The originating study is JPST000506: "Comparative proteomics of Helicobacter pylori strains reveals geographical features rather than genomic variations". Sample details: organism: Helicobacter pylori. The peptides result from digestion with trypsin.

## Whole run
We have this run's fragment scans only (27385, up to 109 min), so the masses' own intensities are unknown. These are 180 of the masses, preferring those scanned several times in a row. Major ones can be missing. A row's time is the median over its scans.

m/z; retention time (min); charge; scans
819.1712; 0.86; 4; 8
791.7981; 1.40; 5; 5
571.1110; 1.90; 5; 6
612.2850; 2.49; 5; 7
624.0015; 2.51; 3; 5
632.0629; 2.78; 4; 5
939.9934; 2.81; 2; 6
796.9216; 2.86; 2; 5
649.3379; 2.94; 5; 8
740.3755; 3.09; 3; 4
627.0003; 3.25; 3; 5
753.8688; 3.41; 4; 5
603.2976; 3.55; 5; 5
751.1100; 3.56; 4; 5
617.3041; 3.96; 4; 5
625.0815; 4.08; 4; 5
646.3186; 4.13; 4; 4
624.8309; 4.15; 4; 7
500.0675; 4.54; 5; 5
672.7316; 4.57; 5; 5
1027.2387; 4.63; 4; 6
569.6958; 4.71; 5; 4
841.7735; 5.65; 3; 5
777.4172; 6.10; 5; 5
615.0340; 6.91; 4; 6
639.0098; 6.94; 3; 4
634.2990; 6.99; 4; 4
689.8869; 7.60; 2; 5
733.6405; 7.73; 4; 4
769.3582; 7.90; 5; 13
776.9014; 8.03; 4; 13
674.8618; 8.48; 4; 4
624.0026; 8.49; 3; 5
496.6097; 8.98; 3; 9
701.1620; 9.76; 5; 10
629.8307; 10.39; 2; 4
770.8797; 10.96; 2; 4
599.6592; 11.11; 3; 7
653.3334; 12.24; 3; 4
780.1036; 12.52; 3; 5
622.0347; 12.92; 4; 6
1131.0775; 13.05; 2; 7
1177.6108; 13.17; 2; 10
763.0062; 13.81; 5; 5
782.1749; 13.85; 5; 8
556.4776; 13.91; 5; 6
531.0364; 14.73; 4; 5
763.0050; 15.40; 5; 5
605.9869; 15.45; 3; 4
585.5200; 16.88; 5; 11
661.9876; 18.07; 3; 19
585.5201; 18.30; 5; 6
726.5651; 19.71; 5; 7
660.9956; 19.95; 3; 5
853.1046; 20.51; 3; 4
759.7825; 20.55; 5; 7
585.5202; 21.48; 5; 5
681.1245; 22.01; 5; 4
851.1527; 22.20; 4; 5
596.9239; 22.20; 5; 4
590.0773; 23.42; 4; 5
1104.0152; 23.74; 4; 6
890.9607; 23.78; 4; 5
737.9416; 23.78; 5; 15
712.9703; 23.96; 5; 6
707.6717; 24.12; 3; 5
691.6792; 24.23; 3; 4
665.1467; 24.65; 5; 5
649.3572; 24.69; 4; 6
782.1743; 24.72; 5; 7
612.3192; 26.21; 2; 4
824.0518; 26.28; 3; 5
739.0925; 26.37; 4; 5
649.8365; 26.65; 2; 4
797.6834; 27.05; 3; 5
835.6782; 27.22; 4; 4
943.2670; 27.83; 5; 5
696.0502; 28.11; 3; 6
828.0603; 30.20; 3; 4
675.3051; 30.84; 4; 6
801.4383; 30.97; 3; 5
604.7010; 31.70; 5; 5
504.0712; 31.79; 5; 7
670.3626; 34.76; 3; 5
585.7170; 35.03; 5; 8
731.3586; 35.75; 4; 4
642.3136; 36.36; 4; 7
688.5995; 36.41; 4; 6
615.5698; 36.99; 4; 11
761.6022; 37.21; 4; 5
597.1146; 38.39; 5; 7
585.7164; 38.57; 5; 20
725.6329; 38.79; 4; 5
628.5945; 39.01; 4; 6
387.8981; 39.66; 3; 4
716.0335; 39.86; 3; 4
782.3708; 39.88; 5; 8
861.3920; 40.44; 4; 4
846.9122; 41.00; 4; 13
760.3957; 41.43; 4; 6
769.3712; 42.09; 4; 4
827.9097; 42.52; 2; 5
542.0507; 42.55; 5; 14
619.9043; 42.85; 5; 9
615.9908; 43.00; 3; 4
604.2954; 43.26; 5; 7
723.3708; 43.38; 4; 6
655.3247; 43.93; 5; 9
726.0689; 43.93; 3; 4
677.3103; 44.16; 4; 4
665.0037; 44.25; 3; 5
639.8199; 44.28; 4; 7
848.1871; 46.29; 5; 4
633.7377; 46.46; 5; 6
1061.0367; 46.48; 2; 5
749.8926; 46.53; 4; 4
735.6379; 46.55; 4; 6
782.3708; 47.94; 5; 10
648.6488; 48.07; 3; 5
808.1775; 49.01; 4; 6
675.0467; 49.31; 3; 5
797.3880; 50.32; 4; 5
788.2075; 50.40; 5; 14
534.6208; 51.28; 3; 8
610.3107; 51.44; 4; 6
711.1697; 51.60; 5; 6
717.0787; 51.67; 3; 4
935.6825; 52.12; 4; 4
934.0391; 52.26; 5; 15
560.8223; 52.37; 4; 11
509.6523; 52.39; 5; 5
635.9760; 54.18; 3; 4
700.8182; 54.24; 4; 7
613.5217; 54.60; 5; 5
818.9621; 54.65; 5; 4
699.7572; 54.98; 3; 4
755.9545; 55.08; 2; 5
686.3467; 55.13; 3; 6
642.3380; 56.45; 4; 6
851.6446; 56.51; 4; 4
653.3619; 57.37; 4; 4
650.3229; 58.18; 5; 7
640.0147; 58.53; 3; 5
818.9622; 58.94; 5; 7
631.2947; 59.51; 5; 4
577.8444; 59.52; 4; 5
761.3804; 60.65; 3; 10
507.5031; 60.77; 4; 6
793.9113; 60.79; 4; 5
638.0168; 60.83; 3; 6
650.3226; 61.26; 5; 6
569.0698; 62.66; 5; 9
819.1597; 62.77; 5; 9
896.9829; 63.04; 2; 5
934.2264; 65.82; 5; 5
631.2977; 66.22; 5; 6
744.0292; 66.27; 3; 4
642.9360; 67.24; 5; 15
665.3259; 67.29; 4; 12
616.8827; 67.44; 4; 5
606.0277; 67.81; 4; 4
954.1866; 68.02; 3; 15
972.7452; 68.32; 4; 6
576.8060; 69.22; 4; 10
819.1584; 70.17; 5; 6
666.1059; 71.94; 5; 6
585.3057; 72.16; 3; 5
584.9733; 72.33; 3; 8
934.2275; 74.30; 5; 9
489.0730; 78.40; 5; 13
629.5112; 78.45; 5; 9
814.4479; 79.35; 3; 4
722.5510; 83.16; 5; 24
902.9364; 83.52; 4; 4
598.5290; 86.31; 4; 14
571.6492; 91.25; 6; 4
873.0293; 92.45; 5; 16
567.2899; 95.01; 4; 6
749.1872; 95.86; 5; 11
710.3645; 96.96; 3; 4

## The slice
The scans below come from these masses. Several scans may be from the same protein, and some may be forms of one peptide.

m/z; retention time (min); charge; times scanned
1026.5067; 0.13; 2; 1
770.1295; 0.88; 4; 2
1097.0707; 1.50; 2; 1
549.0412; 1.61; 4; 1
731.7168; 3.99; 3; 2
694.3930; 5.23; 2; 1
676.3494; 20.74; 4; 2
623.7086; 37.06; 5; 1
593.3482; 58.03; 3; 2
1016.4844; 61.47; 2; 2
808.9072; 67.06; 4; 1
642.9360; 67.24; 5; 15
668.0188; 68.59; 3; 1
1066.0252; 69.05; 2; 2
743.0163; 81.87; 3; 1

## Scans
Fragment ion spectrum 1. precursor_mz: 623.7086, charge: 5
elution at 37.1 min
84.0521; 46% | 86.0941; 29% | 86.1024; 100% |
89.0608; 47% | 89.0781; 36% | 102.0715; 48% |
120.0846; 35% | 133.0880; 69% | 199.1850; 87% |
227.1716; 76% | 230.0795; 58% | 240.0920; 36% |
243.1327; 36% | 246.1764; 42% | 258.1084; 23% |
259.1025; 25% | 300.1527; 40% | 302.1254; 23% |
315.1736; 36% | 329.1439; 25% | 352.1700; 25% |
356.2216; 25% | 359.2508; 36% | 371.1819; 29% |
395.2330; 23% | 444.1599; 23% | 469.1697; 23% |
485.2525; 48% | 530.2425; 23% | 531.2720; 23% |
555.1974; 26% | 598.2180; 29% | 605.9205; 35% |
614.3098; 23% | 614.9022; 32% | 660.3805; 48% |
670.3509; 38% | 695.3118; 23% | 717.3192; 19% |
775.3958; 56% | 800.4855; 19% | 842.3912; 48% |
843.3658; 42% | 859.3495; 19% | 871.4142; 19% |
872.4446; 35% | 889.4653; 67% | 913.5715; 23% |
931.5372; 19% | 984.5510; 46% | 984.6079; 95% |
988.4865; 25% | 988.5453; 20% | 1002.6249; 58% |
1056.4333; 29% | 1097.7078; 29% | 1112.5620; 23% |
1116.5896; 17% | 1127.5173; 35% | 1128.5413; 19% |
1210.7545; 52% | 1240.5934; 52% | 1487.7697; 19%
Putative peptide: LLEEQGGDVDALIEQMGLSQVNDTEAIVK
ID confidence: 90%
Peak identities: y(2)+ 246.1764, y(6)+ 660.3805, y(8)+ 889.4653, y(9)+ 988.5453, y(10)+ 1116.5896, b(2)+ 227.1716, b(3)+ 356.2216, b(4)+ 485.2525, b(6)+ 670.3509, b(8)+ 842.3912, b(11)+ 1127.5173, b(12)+ 1240.5934, y(8)-NH3+ 872.4446, y(14)-NH3+ 1487.7697, internal DAL 300.1527, internal VND 329.1439, Imm-L/I 86.0941

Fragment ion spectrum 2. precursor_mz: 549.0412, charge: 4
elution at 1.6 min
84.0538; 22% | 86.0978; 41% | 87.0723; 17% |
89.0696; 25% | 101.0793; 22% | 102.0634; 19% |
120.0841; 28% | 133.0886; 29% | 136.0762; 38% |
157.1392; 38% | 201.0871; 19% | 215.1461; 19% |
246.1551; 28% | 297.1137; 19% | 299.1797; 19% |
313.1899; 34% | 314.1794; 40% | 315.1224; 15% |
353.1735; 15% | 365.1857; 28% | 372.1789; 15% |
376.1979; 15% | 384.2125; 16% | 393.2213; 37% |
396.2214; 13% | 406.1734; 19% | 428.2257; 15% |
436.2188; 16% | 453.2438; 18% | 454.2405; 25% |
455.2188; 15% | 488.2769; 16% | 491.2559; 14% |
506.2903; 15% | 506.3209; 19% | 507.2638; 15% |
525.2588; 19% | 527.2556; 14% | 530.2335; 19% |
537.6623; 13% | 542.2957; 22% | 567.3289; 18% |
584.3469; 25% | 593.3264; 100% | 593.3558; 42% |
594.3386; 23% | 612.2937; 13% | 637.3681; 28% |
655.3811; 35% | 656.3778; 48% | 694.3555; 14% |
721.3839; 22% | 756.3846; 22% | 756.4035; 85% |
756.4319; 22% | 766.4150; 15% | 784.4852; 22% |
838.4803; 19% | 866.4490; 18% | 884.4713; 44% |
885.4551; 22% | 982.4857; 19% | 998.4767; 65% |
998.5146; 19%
Putative peptide: AIQLGTAIEANINQYSIFAR
ID confidence: 45%
Other contenders: AIQLGTAIEANINQYSLFAR (45%)
These differ only by I and L, which have the same mass.
Peak identities, taking the likeliest candidate: y(2)+ 246.1551, y(3)+ 393.2213, y(4)+ 506.3209, y(5)+ 593.3558, y(6)+ 756.4035, y(7)+ 884.4713, y(8)+ 998.5146, b(3)+ 313.1899, b(6)+ 584.3469, b(7)+ 655.3811, y(3)-NH3+ 376.1979, y(7)-H2O+ 866.4490, y(8)-NH3++ 491.2559, b(6)-NH3+ 567.3289, b(7)-H2O+ 637.3681, internal NQY 406.1734, Imm-L/I 86.0978, Imm-F 120.0841, Imm-Y 136.0762

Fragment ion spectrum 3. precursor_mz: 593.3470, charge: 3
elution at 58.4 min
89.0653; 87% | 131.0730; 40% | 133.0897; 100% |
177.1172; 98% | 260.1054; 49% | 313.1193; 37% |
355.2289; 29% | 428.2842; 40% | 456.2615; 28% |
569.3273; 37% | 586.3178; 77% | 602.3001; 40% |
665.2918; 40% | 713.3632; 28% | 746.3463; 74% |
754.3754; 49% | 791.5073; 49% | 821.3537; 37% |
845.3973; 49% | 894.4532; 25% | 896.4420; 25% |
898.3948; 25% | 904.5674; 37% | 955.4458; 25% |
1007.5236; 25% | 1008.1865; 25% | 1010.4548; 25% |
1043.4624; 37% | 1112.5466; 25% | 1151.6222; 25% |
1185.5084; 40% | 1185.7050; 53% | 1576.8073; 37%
Putative peptide: unassigned

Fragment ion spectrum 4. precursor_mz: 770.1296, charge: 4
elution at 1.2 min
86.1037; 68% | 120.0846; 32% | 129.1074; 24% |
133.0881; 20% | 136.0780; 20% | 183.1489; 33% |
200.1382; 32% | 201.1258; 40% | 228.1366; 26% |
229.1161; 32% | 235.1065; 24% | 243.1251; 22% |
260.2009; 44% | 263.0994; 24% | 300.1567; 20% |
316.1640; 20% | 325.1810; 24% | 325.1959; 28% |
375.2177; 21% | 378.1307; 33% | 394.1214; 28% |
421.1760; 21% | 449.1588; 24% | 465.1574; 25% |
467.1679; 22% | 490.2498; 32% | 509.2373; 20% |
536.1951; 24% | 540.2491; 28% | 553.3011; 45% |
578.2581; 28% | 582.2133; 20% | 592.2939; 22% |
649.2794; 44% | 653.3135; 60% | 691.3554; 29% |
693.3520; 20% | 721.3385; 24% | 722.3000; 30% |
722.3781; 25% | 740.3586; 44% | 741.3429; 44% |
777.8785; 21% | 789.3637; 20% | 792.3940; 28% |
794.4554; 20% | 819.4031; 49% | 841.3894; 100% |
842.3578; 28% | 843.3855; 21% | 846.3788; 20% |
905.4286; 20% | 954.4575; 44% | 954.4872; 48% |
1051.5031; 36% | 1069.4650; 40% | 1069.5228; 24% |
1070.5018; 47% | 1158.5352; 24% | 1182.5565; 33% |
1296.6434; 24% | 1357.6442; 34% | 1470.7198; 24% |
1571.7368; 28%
Putative peptide: LSDFDAIASNHVSITPLNLDLTSYDDLK
ID confidence: 90%
Peak identities: y(2)+ 260.2009, y(3)+ 375.2177, y(4)+ 490.2498, y(5)+ 653.3135, y(6)+ 740.3586, y(7)+ 841.3894, y(8)+ 954.4872, y(9)+ 1069.5228, y(11)+ 1296.6434, y(25)++++ 691.3554, b(2)+ 201.1258, b(6)+ 649.2794, b(13)+ 1357.6442, b(14)+ 1470.7198, y(9)-H2O+ 1051.5031, b(15)-NH3++ 777.8785, internal DAI 300.1567, internal DFD 378.1307, internal PLNLD 553.3011, Imm-Y 136.0780

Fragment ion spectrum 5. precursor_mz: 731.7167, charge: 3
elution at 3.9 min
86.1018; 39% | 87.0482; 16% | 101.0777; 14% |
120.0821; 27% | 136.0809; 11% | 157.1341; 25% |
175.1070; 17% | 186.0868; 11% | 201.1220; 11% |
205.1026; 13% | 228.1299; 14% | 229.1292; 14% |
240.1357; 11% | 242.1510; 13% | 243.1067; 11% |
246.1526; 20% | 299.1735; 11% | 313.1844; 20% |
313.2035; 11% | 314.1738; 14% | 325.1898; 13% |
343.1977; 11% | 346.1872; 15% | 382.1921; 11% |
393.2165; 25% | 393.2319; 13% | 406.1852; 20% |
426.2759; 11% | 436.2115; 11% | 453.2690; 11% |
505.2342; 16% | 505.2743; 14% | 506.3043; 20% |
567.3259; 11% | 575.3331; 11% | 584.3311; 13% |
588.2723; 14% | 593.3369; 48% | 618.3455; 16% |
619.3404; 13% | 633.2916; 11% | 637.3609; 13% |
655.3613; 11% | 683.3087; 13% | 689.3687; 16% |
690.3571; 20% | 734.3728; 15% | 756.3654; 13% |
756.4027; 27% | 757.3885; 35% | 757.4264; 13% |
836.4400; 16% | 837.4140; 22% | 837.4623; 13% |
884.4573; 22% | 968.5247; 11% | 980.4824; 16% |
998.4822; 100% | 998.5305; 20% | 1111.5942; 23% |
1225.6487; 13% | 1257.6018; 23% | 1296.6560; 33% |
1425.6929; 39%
Putative peptide: AIQLGTAIEANINQYSIFAR
ID confidence: 50%
Other contenders: AIQLGTAIEANINQYSLFAR (50%)
These differ only by I and L, which have the same mass.
Peak identities, taking the likeliest candidate: y(2)+ 246.1526, y(3)+ 393.2319, y(4)+ 506.3043, y(5)+ 593.3369, y(6)+ 756.4027, y(7)+ 884.4573, y(8)+ 998.4822, y(9)+ 1111.5942, y(10)+ 1225.6487, y(11)+ 1296.6560, y(12)+ 1425.6929, b(3)+ 313.1844, b(4)+ 426.2759, b(6)+ 584.3311, b(7)+ 655.3613, b(10)+ 968.5247, y(2)-NH3+ 229.1292, y(5)-H2O+ 575.3331, y(8)-H2O+ 980.4824, b(7)-H2O+ 637.3609, a(2)+ 157.1341, internal LGTA 343.1977, Imm-F 120.0821

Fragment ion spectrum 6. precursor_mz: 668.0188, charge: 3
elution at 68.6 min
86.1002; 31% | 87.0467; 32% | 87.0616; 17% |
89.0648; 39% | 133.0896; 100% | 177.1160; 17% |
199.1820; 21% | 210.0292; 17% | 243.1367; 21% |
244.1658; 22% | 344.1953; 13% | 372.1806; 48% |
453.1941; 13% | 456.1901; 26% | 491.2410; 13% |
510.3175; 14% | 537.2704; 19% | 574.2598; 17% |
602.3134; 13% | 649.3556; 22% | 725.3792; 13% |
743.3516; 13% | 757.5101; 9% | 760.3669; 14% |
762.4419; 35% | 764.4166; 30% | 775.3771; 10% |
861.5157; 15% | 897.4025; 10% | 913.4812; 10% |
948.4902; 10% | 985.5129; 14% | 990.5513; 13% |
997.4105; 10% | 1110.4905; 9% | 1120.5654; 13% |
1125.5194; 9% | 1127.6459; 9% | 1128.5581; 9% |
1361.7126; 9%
Putative peptide: GVLEEILEEEVIIEYPK
ID confidence: 90%
Peak identities: y(2)+ 244.1658, y(5)+ 649.3556, y(6)+ 762.4419, y(7)+ 861.5157, y(8)+ 990.5513, y(11)+ 1361.7126

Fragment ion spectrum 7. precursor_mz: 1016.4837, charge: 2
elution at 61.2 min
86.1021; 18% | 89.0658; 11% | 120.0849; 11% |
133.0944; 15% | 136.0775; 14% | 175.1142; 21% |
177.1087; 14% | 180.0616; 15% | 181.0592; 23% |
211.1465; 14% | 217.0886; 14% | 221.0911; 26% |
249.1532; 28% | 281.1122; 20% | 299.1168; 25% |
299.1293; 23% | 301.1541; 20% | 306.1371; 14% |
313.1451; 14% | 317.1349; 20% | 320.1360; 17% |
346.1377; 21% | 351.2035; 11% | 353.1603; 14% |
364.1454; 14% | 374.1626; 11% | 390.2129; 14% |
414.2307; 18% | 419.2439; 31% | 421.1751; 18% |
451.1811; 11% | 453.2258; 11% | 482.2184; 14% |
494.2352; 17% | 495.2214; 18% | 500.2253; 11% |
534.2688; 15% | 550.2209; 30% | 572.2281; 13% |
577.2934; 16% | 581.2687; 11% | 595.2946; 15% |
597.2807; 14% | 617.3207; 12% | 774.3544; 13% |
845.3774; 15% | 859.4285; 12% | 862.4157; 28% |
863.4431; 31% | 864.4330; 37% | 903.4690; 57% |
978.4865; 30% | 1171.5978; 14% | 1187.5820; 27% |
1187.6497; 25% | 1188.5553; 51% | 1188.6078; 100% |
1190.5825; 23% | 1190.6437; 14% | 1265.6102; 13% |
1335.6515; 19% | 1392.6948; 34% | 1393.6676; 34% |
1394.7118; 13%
Putative peptide: LYDTFGFPLDLTN[+0.9840]DMLR
ID confidence: 70%
Other contenders: another sequence or form (30%)
Peak identities: y(3)+ 419.2439, y(4)+ 534.2688, y(7)+ 863.4431, y(10)+ 1188.6078, y(11)+ 1335.6515, y(12)+ 1392.6948, Imm-Y 136.0775

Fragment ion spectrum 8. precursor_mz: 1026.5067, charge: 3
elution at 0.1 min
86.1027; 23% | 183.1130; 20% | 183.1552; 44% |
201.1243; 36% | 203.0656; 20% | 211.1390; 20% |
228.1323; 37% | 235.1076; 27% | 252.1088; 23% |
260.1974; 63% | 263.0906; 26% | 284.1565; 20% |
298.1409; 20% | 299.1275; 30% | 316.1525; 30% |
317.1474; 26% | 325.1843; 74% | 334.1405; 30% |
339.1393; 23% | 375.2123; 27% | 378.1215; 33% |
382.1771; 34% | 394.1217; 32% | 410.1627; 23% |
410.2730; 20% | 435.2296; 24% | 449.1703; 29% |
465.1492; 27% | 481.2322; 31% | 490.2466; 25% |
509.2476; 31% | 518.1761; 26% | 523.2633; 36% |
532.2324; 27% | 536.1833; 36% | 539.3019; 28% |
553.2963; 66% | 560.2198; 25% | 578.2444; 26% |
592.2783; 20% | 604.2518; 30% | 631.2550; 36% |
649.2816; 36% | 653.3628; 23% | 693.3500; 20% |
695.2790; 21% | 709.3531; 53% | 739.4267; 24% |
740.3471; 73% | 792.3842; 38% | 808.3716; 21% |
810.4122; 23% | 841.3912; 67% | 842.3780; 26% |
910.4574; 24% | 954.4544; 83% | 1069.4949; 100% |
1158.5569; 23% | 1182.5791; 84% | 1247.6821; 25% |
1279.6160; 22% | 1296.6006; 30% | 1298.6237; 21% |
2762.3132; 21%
The same neutral mass as scan 4, in a different charge state. Shared peaks include that scan's b(2)+, b(6)+, y(2)+, y(4)+, y(6)+ and y(7)+.
Putative peptide: LSDFDAIASNHVSITPLNLDLTSYDDLK
ID confidence: 90%
Peak identities: y(2)+ 260.1974, y(4)+ 490.2466, y(6)+ 740.3471, y(7)+ 841.3912, y(9)+ 1069.4949, y(10)+ 1182.5791, b(2)+ 201.1243, b(3)+ 316.1525, b(5)+ 578.2444, b(6)+ 649.2816, y(11)-NH3+ 1279.6160, b(2)-H2O+ 183.1130, b(3)-H2O+ 298.1409, internal PLN 325.1843, internal FDA 334.1405, internal SNH 339.1393, internal YDD 394.1217, internal PLNLD 553.2963

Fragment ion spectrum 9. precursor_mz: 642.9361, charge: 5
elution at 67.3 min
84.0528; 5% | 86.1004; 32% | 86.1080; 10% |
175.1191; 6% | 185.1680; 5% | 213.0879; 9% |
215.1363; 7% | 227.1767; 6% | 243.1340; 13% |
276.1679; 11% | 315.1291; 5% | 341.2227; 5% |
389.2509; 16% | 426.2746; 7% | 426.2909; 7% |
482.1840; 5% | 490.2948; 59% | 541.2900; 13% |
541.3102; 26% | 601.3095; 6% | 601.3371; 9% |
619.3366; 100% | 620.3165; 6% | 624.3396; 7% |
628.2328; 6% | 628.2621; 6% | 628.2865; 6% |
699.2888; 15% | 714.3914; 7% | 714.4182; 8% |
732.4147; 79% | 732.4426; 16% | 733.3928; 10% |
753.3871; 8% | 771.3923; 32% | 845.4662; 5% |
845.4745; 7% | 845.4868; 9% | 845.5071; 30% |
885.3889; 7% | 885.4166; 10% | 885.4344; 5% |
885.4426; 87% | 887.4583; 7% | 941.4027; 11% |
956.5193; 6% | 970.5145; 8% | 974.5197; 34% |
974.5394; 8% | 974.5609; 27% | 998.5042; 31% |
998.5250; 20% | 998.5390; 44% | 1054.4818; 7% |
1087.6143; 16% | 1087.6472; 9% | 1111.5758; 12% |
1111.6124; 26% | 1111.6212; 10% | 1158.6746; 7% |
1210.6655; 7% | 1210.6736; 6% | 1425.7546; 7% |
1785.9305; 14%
Putative peptide: RLGVDTENLLVSQPDTGEQALEILETITR
ID confidence: 99%
Peak identities: y(1)+ 175.1191, y(2)+ 276.1679, y(3)+ 389.2509, y(4)+ 490.2948, y(5)+ 619.3366, y(6)+ 732.4147, y(7)+ 845.5071, y(8)+ 974.5609, y(9)+ 1087.6472, y(10)+ 1158.6746, y(16)+ 1785.9305, b(4)+ 426.2746, b(5)+ 541.3102, b(7)+ 771.3923, b(8)+ 885.4426, b(9)+ 998.5250, b(10)+ 1111.6124, b(11)+ 1210.6736, b(13)+ 1425.7546, y(5)-H2O+ 601.3371, y(6)-H2O+ 714.4182, b(6)-H2O+ 624.3396, b(7)-H2O+ 753.3871, internal PD 213.0879, internal LL 227.1767, internal LE 243.1340, internal GEQ 315.1291, internal PDTGEQ 628.2621

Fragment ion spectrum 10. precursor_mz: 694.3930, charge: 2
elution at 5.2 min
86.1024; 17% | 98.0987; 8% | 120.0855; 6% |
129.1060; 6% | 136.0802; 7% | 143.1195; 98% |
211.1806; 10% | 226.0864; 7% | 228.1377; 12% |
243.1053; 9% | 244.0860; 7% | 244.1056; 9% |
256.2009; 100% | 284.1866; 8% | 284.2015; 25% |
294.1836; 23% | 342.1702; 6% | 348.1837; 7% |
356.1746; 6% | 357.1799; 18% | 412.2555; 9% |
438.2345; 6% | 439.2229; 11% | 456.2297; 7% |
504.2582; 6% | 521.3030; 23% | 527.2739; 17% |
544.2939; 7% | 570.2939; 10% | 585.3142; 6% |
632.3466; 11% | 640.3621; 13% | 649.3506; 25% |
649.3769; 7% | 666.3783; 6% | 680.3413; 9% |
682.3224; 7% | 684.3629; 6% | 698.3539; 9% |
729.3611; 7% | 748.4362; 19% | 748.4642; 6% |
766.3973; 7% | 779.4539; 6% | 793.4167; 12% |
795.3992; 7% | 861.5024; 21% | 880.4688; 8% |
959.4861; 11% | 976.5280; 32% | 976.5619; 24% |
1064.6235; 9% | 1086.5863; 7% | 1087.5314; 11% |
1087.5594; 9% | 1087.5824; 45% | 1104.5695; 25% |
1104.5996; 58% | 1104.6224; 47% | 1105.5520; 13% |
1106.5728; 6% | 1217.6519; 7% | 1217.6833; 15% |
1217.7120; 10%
Putative peptide: [+57.0215]-IIQDLVQNIFK
ID confidence: 80%
Other contenders: another sequence or form (20%)
Peak identities: y(2)+ 294.1836, y(4)+ 521.3030, y(5)+ 649.3769, y(6)+ 748.4362, y(7)+ 861.5024, y(8)+ 976.5619, y(9)+ 1104.5996, y(10)+ 1217.6833, b(2)+ 284.2015, b(3)+ 412.2555, b(4)+ 527.2739, b(5)+ 640.3621, y(5)-NH3+ 632.3466, y(9)-H2O+ 1086.5863, y(9)-NH3+ 1087.5824, y(9)-NH3++ 544.2939, a(1)+ 143.1195, a(2)+ 256.2009

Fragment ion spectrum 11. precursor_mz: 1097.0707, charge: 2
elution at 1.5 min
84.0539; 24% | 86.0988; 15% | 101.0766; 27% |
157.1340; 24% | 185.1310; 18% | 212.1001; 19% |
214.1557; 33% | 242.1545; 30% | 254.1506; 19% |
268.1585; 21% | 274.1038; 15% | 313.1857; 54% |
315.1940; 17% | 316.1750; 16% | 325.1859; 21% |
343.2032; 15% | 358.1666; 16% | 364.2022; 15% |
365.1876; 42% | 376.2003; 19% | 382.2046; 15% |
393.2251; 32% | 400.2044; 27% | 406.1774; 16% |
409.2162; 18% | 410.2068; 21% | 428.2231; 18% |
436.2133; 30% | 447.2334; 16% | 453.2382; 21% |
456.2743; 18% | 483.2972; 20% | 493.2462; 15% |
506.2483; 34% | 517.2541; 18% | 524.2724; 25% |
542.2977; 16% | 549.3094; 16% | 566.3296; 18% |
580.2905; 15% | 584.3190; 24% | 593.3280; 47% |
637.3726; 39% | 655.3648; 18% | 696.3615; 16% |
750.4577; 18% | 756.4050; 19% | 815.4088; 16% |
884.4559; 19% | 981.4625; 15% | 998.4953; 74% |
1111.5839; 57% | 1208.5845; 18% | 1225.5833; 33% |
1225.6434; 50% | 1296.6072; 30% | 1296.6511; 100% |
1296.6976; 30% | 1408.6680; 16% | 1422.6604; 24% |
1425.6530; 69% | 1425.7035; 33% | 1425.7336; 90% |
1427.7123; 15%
Putative peptide: AIQLGTAIEANINQYSIFAR
ID confidence: 50%
Other contenders: AIQLGTAIEANINQYSLFAR (50%)
These differ only by I and L, which have the same mass.
Peak identities, taking the likeliest candidate: y(3)+ 393.2251, y(6)+ 756.4050, y(7)+ 884.4559, y(8)+ 998.4953, y(9)+ 1111.5839, y(10)+ 1225.6434, y(11)+ 1296.6511, y(12)+ 1425.7035, b(2)+ 185.1310, b(3)+ 313.1857, b(5)+ 483.2972, b(7)+ 655.3648, y(3)-NH3+ 376.2003, y(8)-NH3+ 981.4625, y(10)-NH3+ 1208.5845, y(12)-NH3+ 1408.6680, b(6)-H2O+ 566.3296, b(7)-H2O+ 637.3726, b(8)-H2O+ 750.4577, a(2)+ 157.1340, Imm-L/I 86.0988

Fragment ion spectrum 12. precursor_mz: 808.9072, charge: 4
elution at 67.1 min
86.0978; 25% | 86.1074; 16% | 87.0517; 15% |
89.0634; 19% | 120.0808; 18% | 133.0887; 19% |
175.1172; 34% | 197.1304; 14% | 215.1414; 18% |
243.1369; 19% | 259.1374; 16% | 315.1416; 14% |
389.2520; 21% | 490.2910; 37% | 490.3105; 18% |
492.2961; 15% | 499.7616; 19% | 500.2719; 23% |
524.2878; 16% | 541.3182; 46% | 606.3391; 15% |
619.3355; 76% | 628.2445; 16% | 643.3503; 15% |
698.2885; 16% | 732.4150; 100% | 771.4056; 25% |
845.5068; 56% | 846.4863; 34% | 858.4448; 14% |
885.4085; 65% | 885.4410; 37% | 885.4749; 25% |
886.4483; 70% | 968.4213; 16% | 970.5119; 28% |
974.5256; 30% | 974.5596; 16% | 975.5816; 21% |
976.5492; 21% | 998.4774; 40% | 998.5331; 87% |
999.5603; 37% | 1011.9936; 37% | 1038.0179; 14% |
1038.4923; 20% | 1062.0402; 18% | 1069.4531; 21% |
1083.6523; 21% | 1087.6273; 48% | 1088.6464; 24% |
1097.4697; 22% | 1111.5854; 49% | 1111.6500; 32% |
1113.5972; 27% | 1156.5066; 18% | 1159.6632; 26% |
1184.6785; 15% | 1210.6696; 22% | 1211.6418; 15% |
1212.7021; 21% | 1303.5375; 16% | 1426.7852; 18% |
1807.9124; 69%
Against scan 9, this peptide measures about 21.96 Da heavier. The peaks in common include that scan's y(1)+, y(3)+, y(4)+, y(5)+, y(6)+, y(7)+, y(8)+ and y(9)+. Moved by the same mass: that scan's y(16)+ to 1807.9124.
Putative peptide: RLGVDTENLLVSQPDTGEQALEILETITR with a sodium ion in place of a proton (+21.982 Da); the site is not settled
ID confidence: 90%
Peak identities: y(1)+ 175.1172, y(3)+ 389.2520, y(4)+ 490.2910, y(5)+ 619.3355, y(6)+ 732.4150, y(7)+ 845.5068, y(8)+ 974.5596, y(9)+ 1087.6273, y(16)+ 1807.9124, y(18)++ 1011.9936, b(5)+ 541.3182, b(7)+ 771.4056, b(8)+ 885.4410, b(9)+ 998.5331, b(9)++ 499.7616, b(11)+ 1210.6696, b(19)++ 1038.0179, y(2)-NH3+ 259.1374, b(5)-NH3+ 524.2878, Imm-L/I 86.0978

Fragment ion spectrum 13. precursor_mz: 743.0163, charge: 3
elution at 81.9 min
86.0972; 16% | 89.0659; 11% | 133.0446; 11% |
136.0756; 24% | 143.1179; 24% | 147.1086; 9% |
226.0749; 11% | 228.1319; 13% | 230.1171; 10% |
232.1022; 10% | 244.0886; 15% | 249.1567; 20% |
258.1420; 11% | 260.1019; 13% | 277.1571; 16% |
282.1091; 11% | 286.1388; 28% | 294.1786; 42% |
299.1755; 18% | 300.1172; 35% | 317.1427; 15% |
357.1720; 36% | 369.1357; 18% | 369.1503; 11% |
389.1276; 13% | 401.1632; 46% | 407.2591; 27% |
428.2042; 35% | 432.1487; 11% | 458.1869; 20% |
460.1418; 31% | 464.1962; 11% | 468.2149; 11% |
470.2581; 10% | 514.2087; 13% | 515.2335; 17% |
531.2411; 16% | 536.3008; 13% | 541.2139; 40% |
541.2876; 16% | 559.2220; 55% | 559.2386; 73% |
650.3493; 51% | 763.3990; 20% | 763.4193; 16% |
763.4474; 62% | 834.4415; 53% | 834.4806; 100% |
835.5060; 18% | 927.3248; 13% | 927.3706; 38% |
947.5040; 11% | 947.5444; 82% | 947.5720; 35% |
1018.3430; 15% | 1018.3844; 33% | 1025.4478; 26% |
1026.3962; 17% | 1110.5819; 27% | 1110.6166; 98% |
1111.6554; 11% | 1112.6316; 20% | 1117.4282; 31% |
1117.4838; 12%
Putative peptide: [+57.0215]-IDDGTPSDC[+57.0215]VYLAINELFK
ID confidence: 70%
Other contenders: another sequence or form (30%)
Peak identities: y(2)+ 294.1786, y(3)+ 407.2591, y(4)+ 536.3008, y(5)+ 650.3493, y(6)+ 763.4474, y(7)+ 834.4806, y(8)+ 947.5444, y(9)+ 1110.6166, b(2)+ 286.1388, b(3)+ 401.1632, b(4)+ 458.1869, b(5)+ 559.2386, b(9)+ 1018.3844, b(10)+ 1117.4282, y(2)-NH3+ 277.1571, a(1)+ 143.1179, a(2)+ 258.1420, a(5)+ 531.2411, internal IN 228.1319, internal PSD-H2O 282.1091, internal PSD 300.1172, internal DDGT 389.1276, internal INEL 470.2581, Imm-L/I 86.0972, Imm-Y 136.0756

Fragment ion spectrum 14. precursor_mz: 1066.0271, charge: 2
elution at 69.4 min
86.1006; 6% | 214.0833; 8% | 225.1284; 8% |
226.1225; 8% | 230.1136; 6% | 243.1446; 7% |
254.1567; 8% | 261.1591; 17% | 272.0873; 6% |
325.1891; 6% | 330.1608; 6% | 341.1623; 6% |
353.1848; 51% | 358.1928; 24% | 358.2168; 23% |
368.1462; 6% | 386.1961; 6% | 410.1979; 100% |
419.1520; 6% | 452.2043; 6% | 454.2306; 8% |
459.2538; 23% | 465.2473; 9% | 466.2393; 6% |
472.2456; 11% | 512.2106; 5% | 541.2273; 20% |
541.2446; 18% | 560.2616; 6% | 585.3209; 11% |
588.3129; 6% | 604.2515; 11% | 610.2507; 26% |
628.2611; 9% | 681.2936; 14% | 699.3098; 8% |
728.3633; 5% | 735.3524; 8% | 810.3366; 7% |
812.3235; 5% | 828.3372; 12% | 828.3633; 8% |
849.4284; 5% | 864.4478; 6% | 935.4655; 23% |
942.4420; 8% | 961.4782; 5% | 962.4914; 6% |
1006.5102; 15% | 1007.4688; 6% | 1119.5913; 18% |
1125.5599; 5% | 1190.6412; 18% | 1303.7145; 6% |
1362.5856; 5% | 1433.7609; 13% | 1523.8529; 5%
Putative peptide: [-17.0265]-QIQGMSAELAIASLEFTPNK
ID confidence: 99%
Peak identities: y(2)+ 261.1591, y(4)+ 459.2538, y(8)+ 935.4655, y(9)+ 1006.5102, y(10)+ 1119.5913, y(11)+ 1190.6412, y(12)+ 1303.7145, b(3)+ 353.1848, b(4)+ 410.1979, b(5)+ 541.2446, b(7)+ 699.3098, b(8)+ 828.3633, b(11)+ 1125.5599, y(2)-H2O+ 243.1446, y(5)-H2O+ 588.3129, b(7)-H2O+ 681.2936, b(8)-H2O+ 810.3366, a(3)+ 325.1891

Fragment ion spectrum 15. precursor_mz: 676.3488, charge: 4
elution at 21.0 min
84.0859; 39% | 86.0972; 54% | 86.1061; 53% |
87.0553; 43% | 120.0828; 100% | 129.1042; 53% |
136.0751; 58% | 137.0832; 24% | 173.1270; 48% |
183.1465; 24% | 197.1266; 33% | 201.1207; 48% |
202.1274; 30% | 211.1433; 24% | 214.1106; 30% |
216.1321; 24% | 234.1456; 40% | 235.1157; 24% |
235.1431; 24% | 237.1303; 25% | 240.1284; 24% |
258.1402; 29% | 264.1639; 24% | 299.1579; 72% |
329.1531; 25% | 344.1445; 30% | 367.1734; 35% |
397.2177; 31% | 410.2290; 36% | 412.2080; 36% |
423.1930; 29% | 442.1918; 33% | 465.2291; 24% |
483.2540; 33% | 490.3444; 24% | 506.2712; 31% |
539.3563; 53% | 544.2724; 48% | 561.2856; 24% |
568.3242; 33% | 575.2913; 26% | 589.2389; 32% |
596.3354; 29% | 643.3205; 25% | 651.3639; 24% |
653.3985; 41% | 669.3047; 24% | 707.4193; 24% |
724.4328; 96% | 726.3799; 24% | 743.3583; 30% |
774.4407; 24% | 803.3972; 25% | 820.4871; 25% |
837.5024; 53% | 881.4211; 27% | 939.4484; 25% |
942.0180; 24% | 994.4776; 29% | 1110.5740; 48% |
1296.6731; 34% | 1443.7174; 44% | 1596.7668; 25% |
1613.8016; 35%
Putative peptide: not identified

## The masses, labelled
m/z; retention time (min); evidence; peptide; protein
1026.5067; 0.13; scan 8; LSDFDAIASNHVSITPLNLDLTSYDDLK; surE
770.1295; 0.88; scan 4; LSDFDAIASNHVSITPLNLDLTSYDDLK; surE
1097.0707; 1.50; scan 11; AIQLGTAIEANINQYSIFAR (I or L uncertain); gatB
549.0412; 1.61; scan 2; AIQLGTAIEANINQYSIFAR (I or L uncertain); gatB
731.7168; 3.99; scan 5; AIQLGTAIEANINQYSIFAR (I or L uncertain); gatB
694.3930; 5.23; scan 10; [+57.0215]-IIQDLVQNIFK (uncertain); a variant or close relative of surE, if the peptide is right
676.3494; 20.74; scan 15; no label; -
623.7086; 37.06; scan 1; LLEEQGGDVDALIEQMGLSQVNDTEAIVK; gatB
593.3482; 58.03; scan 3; no label; -
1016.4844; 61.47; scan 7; LYDTFGFPLDLTN[+0.9840]DMLR (uncertain); alaS, if the peptide is right
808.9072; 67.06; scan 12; RLGVDTENLLVSQPDTGEQALEILETITR with a sodium ion in place of a proton (+21.982 Da); the site is not settled; recA
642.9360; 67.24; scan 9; RLGVDTENLLVSQPDTGEQALEILETITR; recA
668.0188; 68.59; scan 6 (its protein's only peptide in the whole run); GVLEEILEEEVIIEYPK; argS (rests on one peptide)
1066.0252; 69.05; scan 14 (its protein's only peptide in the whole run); [-17.0265]-QIQGMSAELAIASLEFTPNK; rplV (rests on one peptide)
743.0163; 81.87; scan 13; [+57.0215]-IDDGTPSDC[+57.0215]VYLAINELFK (uncertain); surE, if the peptide is right

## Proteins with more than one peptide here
- Scans 1, 2, 5 and 11: 2 peptides of Aspartyl/glutamyl-tRNA(Asn/Gln) amidotransferase subunit B (gatB, O25372). These scans cover residues 59-78 and 394-422 of its 474 residues.